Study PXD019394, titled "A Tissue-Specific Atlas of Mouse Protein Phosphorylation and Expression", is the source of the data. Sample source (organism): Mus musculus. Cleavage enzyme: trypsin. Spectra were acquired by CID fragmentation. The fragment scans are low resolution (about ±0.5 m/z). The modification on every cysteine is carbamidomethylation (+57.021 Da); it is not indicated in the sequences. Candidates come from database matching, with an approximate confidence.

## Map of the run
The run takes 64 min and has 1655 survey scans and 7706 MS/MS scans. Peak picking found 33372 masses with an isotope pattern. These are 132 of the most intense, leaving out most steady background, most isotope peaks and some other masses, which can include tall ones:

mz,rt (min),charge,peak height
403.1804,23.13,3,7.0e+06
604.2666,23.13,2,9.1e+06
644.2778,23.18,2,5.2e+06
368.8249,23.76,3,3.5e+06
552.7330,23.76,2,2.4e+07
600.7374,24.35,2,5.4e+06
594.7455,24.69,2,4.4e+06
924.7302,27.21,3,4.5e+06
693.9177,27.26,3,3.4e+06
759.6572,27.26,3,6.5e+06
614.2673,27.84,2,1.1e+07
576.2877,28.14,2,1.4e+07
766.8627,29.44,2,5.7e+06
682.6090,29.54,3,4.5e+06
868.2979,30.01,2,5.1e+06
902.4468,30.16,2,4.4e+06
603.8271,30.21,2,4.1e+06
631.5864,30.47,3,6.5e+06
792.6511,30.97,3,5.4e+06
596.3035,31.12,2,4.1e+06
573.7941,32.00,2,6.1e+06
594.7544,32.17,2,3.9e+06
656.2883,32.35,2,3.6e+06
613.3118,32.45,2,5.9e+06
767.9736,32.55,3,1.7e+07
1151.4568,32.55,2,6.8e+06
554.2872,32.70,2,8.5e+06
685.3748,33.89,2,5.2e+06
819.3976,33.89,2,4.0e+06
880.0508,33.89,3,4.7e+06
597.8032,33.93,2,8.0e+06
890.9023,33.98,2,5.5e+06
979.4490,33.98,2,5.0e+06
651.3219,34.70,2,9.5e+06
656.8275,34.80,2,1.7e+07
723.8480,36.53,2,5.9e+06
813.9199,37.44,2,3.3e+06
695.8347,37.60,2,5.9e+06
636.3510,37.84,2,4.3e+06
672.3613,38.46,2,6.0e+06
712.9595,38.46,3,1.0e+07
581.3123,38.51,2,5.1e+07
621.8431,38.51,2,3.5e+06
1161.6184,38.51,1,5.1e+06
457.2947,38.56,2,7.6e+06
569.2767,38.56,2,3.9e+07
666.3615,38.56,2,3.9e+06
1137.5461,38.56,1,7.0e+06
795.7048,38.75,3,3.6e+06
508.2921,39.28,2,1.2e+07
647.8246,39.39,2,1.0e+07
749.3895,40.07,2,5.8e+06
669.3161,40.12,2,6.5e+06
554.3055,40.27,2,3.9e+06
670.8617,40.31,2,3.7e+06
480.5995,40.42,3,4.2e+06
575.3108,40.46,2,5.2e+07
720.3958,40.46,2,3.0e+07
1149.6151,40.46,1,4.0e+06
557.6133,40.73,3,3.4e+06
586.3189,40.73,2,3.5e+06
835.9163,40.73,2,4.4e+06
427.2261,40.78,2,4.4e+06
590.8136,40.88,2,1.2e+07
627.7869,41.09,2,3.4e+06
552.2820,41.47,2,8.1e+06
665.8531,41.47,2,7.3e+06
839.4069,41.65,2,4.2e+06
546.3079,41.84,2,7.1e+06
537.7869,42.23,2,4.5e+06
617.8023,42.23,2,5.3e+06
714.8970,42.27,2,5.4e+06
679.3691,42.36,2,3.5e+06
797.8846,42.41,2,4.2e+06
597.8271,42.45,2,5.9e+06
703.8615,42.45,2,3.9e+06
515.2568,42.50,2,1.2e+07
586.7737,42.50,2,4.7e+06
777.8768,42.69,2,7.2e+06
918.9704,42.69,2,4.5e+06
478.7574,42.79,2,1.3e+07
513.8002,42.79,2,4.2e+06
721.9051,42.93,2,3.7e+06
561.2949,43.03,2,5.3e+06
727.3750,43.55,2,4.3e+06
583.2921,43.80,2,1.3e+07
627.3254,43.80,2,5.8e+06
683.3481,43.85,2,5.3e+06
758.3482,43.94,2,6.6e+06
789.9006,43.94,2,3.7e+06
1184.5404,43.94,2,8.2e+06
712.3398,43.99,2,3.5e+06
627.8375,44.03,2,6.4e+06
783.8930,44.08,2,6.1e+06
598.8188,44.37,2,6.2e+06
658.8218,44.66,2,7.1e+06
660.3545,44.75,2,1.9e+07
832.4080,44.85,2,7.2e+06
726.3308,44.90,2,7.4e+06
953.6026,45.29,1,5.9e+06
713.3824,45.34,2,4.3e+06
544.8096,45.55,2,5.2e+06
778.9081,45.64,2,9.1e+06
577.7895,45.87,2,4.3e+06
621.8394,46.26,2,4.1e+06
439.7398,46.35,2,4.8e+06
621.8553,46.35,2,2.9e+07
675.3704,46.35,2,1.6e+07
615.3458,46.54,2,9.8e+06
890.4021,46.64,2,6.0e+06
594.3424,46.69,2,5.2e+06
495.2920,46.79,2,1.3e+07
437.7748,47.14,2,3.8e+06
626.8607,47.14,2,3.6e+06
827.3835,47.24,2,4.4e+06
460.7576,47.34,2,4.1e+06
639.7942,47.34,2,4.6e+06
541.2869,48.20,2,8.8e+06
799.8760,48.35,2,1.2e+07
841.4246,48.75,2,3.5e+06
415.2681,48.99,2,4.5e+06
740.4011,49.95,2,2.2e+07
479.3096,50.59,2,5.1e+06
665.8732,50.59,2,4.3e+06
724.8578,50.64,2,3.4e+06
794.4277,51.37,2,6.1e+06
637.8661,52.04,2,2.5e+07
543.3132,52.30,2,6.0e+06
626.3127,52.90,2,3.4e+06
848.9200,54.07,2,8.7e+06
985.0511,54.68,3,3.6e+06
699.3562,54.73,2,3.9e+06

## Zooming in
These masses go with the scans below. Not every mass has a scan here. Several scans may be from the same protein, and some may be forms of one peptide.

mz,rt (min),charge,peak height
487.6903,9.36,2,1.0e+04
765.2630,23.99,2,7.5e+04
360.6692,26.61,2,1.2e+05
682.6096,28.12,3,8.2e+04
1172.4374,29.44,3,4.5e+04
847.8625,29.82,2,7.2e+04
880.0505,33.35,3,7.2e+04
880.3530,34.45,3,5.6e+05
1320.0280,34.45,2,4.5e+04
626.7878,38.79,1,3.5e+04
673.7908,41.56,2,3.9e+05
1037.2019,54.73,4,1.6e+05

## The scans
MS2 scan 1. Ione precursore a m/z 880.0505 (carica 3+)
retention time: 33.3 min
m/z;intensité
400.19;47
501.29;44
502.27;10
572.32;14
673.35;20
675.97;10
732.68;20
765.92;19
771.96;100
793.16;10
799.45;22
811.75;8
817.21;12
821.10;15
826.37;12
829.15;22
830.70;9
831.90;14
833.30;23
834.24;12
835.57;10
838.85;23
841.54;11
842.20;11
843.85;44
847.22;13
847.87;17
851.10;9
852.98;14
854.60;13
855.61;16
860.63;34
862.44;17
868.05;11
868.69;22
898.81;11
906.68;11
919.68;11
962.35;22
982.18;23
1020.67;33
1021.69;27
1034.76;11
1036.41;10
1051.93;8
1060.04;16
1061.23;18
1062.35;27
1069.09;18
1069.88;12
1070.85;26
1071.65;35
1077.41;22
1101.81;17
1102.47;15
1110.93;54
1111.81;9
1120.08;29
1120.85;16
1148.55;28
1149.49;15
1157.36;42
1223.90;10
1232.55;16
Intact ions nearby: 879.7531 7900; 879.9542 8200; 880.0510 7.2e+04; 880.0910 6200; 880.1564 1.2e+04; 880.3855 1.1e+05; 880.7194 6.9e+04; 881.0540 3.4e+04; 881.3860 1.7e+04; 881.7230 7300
Peptide candidates: {"SGT[Phospho]PPRPGSVTNMQADECTATPQR": "65%", "S[Phospho]GTPPRPGSVTNMQADECTATPQR": "30%"}
Interpreted peaks under the best match: 400.19 is y3 | 501.29 is y4 | 502.27 is y4 M+1 | 572.32 is y5 | 673.35 is y6 | 771.96 is y21+++ | 811.75 is y14++ | 833.30 is y7 | 834.24 is y7 M+1 | 838.85 is b16++ | 854.60 is b17-H3PO4++ | 962.35 is y8 | 982.18 is y18++ | 1020.67 is b20-H3PO4++ | 1060.04 is y19++ | 1077.41 is y9 | 1110.93 is b21-H2O++ | 1120.08 is b21++ | 1148.55 is y10 | 1149.49 is y10 M+1 | 1157.36 is y21++ | 1232.55 is b23++

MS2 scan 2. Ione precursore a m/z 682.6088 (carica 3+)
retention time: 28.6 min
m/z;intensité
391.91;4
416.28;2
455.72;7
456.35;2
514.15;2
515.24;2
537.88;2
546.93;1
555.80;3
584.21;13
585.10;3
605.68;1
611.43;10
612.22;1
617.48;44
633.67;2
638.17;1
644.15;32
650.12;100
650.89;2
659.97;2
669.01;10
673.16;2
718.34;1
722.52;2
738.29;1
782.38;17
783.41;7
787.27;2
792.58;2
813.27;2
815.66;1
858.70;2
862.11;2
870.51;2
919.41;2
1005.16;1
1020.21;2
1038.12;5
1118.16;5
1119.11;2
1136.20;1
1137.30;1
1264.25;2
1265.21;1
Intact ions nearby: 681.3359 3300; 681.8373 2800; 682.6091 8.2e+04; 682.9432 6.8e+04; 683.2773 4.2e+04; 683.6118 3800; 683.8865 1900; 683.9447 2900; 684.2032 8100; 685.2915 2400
Peptide candidates: {"HAS[Phospho]S[Phospho]S[Phospho]PESLKPTPAPGSR": "80%", "HAS[Phospho]SS[Phospho]PES[Phospho]LKPTPAPGSR": "5%", "another sequence or form": "15%"}
Interpreted peaks under the best match: 391.91 is y8++ | 416.28 is y4 | 555.80 is y11++ | 584.21 is y6 | 585.10 is y6 M+1 | 611.43 is y12-H2O++ | 650.12 is parent-H3PO4+++ | 669.01 is y13++ | 782.38 is y8 | 783.41 is y8 M+1 | 919.41 is y16++ | 1038.12 is b9-H3PO4 | 1118.16 is b9-H2O | 1119.11 is b9-H2O M+1 | 1264.25 is b10 | 1265.21 is b10 M+1

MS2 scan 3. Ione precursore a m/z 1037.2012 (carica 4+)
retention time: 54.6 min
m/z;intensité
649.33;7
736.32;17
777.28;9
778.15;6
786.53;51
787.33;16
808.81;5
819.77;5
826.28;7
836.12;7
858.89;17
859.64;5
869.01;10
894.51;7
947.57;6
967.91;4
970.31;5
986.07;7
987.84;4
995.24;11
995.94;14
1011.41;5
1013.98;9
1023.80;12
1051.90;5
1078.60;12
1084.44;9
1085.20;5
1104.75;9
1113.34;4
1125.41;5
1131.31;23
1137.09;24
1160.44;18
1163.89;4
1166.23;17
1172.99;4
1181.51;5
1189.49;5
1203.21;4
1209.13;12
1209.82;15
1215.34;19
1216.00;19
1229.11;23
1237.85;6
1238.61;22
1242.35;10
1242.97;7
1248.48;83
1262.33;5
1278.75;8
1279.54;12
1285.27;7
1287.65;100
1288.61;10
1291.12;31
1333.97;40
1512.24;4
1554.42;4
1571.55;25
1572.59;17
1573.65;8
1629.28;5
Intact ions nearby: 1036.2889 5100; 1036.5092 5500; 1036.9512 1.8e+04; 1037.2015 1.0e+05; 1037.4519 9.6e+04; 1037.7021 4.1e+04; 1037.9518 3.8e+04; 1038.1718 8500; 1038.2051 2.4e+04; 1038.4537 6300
Peptide candidates: {"SRDS[Phospho]PTGSSGS[Phospho]FHLCPGVTPSSIVPGESCFSASFVQQK with an M+1 precursor": "15%", "SRDS[Phospho]PTGSS[Phospho]GSFHLCPGVTPSSIVPGESCFSASFVQQK with an M+1 precursor": "15%", "SRDS[Phospho]PTGS[Phospho]SGSFHLCPGVTPSSIVPGESCFSASFVQQK with an M+1 precursor": "15%", "S[Phospho]RDS[Phospho]PTGSSGSFHLCPGVTPSSIVPGESCFSASFVQQK with an M+1 precursor": "10%", "another sequence or form": "45%"}
Interpreted peaks under the best match: 649.33 is y5 | 736.32 is y6 | 786.53 is y14++ | 836.12 is y15++ | 858.89 is b24+++ | 869.01 is b15++ | 894.51 is y8 | 995.24 is b18++ or b10-NH3 | 1078.60 is y20++ | 1104.75 is b32-H3PO4+++ | 1166.23 is b33+++ | 1181.51 is b22++ | 1189.49 is b23-H3PO4++ | 1215.34 is b34+++ | 1229.11 is b23-H2O++ | 1248.48 is b35+++ | 1278.75 is b24-H2O++ | 1285.27 is y24++ | 1287.65 is b24++ | 1291.12 is b36+++ | 1333.97 is b37+++ | 1571.55 is y14 | 1572.59 is y14 M+1

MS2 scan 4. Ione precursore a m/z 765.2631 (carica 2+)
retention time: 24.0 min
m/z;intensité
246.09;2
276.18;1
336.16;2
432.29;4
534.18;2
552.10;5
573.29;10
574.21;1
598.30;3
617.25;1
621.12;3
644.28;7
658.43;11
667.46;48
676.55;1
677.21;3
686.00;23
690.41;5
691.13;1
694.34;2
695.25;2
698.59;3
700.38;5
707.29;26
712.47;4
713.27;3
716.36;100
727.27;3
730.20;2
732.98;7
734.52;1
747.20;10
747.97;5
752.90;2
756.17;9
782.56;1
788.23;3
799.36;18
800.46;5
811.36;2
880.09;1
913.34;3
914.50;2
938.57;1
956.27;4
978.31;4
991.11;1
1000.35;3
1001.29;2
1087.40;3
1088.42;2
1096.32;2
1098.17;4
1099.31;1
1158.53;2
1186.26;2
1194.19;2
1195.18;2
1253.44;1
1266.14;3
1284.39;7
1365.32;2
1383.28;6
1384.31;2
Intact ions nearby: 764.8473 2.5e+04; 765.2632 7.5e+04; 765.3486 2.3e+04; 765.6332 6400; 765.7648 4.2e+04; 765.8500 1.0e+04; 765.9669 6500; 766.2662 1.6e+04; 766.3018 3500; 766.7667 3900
Peptide candidates: {"[Gln->pyro-Glu]-QSHSES[Phospho]S[Phospho]PDGEVK": "85%", "[Gln->pyro-Glu]-QSHS[Phospho]ESS[Phospho]PDGEVK": "15%"}
Interpreted peaks under the best match: 246.09 is y2 | 432.29 is y4 | 534.18 is b5-H2O | 552.10 is b5 | 621.12 is b6-H3PO4 | 644.28 is y6 | 716.36 is parent-H3PO4++ | 756.17 is parent-H2O++ | 788.23 is b7-H3PO4 | 811.36 is y7 | 978.31 is y8 | 1000.35 is b9-H3PO4 | 1001.29 is b9-H3PO4 M+1 | 1096.32 is y10-H3PO4 | 1098.17 is b9 | 1099.31 is b9 M+1 | 1186.26 is b11-H3PO4 | 1284.39 is b11 | 1383.28 is b12 | 1384.31 is b12 M+1

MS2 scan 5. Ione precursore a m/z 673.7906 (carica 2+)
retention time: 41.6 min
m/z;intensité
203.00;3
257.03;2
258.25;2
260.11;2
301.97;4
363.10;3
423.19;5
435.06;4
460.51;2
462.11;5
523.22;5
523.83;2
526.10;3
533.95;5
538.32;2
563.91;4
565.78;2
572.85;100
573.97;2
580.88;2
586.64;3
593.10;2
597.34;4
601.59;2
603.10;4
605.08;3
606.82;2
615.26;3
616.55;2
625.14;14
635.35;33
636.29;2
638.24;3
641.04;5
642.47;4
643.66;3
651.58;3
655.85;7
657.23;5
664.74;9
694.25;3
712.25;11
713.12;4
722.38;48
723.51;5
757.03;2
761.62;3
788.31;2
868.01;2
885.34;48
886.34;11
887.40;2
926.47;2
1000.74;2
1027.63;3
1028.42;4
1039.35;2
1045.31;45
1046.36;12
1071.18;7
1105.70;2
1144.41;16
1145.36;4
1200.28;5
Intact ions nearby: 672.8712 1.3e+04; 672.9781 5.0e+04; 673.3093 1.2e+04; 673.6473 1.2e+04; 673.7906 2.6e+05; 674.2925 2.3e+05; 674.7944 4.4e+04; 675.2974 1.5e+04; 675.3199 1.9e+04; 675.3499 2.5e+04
Peptide candidates: {"AMVCYSPDFEK": "99%"}
Interpreted peaks: 203.00 is b2 | 301.97 is b3 | 423.19 is y3 | 462.11 is b4 | 523.22 is y8++ | 538.32 is y4 | 572.85 is y9++ | 625.14 is b5 | 635.35 is y5 | 636.29 is y5 M+1 | 638.24 is y10++ | 664.74 is parent-H2O++ | 694.25 is b6-H2O | 712.25 is b6 | 713.12 is b6 M+1 | 722.38 is y6 | 723.51 is y6 M+1 | 885.34 is y7 | 886.34 is y7 M+1 | 1028.42 is y8-NH3 | 1045.31 is y8 | 1046.36 is y8 M+1 | 1144.41 is y9 | 1145.36 is y9 M+1 | 1200.28 is b10

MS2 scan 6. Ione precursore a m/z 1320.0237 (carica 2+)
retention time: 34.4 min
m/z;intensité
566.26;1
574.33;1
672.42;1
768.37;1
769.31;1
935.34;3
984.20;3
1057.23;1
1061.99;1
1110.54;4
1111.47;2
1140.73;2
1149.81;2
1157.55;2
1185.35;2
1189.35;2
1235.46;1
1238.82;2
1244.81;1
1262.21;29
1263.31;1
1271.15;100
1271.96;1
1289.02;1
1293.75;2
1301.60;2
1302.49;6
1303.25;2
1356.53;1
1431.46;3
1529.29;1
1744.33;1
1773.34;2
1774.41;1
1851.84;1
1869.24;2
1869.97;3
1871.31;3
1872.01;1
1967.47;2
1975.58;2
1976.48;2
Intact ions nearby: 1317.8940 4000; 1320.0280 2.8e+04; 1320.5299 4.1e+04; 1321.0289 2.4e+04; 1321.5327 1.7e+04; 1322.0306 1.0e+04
Peptide candidates: {"VIENTDGS[Phospho]EEEMDARDSDFNGTK": "90%"}
Interpreted peaks: 935.34 is y17-H3PO4++ | 984.20 is y17++ | 1185.35 is b11-H3PO4 | 1262.21 is y22-NH3++ | 1271.15 is parent-H3PO4++ | 1431.46 is b13-H3PO4 | 1871.31 is b16 | 1975.58 is b18-H3PO4 | 1976.48 is b18-H3PO4 M+1

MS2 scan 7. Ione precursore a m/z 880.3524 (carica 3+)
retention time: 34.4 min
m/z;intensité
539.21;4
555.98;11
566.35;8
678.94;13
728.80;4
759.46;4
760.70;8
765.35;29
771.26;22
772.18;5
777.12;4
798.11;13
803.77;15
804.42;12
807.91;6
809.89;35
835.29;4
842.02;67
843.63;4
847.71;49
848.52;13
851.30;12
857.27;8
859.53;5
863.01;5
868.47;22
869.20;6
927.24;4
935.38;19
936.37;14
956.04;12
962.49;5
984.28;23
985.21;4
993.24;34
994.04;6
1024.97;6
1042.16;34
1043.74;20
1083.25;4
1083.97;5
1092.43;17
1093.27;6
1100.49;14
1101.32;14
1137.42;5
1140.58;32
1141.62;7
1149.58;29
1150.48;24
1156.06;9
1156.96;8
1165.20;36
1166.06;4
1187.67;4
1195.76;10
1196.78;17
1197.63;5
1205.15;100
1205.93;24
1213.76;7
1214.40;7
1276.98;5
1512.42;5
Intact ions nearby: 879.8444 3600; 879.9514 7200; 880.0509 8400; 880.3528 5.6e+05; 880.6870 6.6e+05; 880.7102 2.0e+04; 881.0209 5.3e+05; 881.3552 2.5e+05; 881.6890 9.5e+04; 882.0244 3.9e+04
Peptide candidates: {"VIENTDGS[Phospho]EEEMDARDSDFNGTK": "95%"}
Interpreted peaks: 555.98 is y10++ | 566.35 is y5 | 678.94 is y12++ | 728.80 is y19+++ | 765.35 is b13++ | 807.91 is y14++ | 809.89 is y21+++ | 847.71 is parent-H3PO4+++ | 935.38 is y17-H3PO4++ | 956.04 is y16++ | 984.28 is y17++ | 993.24 is y18-H3PO4++ | 1042.16 is y18++ | 1043.74 is y19-H3PO4++ | 1092.43 is y19++ or y10-H2O | 1100.49 is y20-H3PO4++ | 1137.42 is b10-NH3 | 1140.58 is y20-H2O++ | 1149.58 is y20++ | 1165.20 is y21-H3PO4++ | 1196.78 is b21++ | 1205.15 is y21-H2O++

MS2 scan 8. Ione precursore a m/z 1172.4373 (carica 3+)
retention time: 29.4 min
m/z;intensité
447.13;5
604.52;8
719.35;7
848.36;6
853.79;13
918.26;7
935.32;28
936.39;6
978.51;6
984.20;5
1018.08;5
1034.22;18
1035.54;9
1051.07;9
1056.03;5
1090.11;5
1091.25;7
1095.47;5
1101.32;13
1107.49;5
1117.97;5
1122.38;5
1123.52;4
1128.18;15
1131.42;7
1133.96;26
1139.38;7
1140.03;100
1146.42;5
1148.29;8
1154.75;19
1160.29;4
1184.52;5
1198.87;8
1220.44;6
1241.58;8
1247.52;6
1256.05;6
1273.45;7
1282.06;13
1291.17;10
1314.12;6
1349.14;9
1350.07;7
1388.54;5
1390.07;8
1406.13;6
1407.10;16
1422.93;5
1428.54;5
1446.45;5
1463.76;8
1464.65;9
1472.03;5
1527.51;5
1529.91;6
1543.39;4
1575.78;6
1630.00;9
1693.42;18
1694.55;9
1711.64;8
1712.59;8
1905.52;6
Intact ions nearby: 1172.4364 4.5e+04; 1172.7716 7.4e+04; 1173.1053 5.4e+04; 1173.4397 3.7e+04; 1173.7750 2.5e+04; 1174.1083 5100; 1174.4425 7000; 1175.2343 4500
Peptide candidates: {"EQAEMDDADNS[Phospho]EKS[Phospho]VNEENGEVSEDQSQNK": "99%"}
Interpreted peaks: 604.52 is y5 | 719.35 is y6 | 848.36 is y7 | 853.79 is y15++ | 935.32 is y8 | 936.39 is y8 M+1 | 1034.22 is y9 | 1051.07 is y18++ | 1101.32 is b10-H2O | 1128.18 is b20-H3PO4++ | 1139.38 is b19-H2O++ | 1140.03 is parent-H3PO4+++ | 1146.42 is y10-NH3 | 1148.29 is b19++ | 1198.87 is y20++ | 1220.44 is y11 | 1241.58 is b21++ | 1256.05 is y21++ | 1282.06 is b22-H2O++ | 1291.17 is b22++ | 1349.14 is y23++ | 1390.07 is b24-H2O++ | 1463.76 is y13 | 1472.03 is b26-H3PO4++ | 1529.91 is y26++ | 1543.39 is b13 | 1630.00 is y28++ | 1693.42 is b14-NH3 or y29++ | 1711.64 is b15-H3PO4 | 1712.59 is b15-H3PO4 M+1

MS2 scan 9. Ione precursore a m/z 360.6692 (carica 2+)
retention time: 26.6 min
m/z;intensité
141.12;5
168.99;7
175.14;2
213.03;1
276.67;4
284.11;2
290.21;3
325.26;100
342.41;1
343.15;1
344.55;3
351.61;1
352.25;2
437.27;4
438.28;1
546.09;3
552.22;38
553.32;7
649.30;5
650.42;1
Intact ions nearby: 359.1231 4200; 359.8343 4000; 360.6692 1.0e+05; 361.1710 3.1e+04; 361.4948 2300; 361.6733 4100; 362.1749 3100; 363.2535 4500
Peptide candidates: none found

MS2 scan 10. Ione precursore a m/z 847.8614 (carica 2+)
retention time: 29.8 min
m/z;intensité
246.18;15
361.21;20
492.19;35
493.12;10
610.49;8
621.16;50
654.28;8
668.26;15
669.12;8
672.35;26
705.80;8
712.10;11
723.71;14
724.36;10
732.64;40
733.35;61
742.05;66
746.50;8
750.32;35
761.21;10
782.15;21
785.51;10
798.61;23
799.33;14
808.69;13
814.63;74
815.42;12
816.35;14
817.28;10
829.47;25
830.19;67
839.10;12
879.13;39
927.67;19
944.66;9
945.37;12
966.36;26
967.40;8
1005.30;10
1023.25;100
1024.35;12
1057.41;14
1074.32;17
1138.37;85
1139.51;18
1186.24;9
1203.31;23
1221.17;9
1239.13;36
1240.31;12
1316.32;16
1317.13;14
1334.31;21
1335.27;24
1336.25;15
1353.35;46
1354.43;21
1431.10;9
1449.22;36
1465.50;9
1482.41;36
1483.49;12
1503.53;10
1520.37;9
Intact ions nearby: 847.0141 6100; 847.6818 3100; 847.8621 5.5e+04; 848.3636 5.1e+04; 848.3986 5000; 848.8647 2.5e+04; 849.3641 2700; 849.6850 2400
Peptide candidates: {"VIENTDGSEEEMDAR": "99%"}
Interpreted peaks: 246.18 is y2 | 361.21 is y3 | 492.19 is y4 | 493.12 is y4 M+1 | 621.16 is y5 | 654.28 is b6-H2O | 672.35 is b6 | 712.10 is b7-NH3 | 742.05 is y13++ | 750.32 is y6 | 799.33 is b8-NH3 | 816.35 is b8 | 879.13 is y7 | 945.37 is b9 | 966.36 is y8 | 967.40 is y8 M+1 | 1005.30 is y9-H2O | 1023.25 is y9 | 1024.35 is y9 M+1 | 1057.41 is b10-NH3 | 1074.32 is b10 | 1138.37 is y10 | 1139.51 is y10 M+1 | 1186.24 is b11-NH3 | 1203.31 is b11 | 1239.13 is y11 | 1240.31 is y11 M+1 | 1316.32 is b12-H2O | 1317.13 is b12-H2O M+1 | 1334.31 is b12 | 1335.27 is y12-H2O | 1336.25 is y12-H2O M+1 | 1353.35 is y12 | 1354.43 is y12 M+1 | 1449.22 is b13 | 1482.41 is y13 | 1483.49 is y13 M+1 | 1503.53 is b14-NH3 | 1520.37 is b14

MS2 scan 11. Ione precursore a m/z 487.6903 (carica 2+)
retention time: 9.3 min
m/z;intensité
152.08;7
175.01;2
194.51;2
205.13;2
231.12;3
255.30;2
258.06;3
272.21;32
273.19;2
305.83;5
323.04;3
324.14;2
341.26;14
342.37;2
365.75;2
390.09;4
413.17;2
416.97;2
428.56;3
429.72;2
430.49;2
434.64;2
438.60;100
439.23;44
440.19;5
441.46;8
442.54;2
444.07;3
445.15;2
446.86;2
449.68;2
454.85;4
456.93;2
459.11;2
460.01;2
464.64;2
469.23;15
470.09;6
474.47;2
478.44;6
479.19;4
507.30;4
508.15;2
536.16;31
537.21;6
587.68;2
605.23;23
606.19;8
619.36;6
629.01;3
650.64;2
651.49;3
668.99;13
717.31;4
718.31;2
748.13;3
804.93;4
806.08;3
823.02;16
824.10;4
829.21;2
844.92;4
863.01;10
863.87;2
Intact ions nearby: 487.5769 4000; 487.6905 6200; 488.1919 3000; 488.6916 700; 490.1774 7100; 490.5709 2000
Peptide candidates: {"KET[Phospho]PS[Phospho]PR": "99%"}
Interpreted peaks: 258.06 is b2 | 272.21 is y2 | 341.26 is b3-H3PO4 or y3-H3PO4 | 438.60 is parent-H3PO4++ | 536.16 is y4 or b4 | 605.23 is b5-H3PO4 | 606.19 is b5-H3PO4 M+1 | 619.36 is y5-H3PO4 | 717.31 is y5 | 718.31 is y5 M+1

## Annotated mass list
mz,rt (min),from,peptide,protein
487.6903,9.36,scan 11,KET[Phospho]PS[Phospho]PR,Srrm2
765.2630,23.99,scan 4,[Gln->pyro-Glu]-QSHSES[Phospho]S[Phospho]PDGEVK (site uncertain),Srrm2
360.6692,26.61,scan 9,unlabelled,-
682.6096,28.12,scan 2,HAS[Phospho]S[Phospho]S[Phospho]PESLKPTPAPGSR (site uncertain),Srrm2
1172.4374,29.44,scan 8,EQAEMDDADNS[Phospho]EKS[Phospho]VNEENGEVSEDQSQNK,Prp4k
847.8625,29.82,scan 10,VIENTDGSEEEMDAR,Myh11
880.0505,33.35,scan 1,SGT[Phospho]PPRPGSVTNMQADECTATPQR (site uncertain),Srrm2
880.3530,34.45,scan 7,VIENTDGS[Phospho]EEEMDARDSDFNGTK,Myh11
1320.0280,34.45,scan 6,VIENTDGS[Phospho]EEEMDARDSDFNGTK,Myh11
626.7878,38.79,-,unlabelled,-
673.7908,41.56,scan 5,AMVCYSPDFEK,Gstm2
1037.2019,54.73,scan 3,SRDS[Phospho]PTGSSGS[Phospho]FHLCPGVTPSSIVPGESCFSASFVQQK with an M+1 precursor (only a guess),"Srrm2, if the peptide is right"

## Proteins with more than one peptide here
- Scans 1, 2, 4 and 11: 4 peptides of Serine/arginine repetitive matrix protein 2 (Srrm2, Q8BTI8). These scans cover residues 431-448, 821-857 and 2687-2693 of its 2703 residues. Scan 3 may belong here too.
- Scans 6, 7 and 10: 2 peptides of Myosin-11 (Myh11, O08638). These scans cover residues 1947-1969 of its 1972 residues.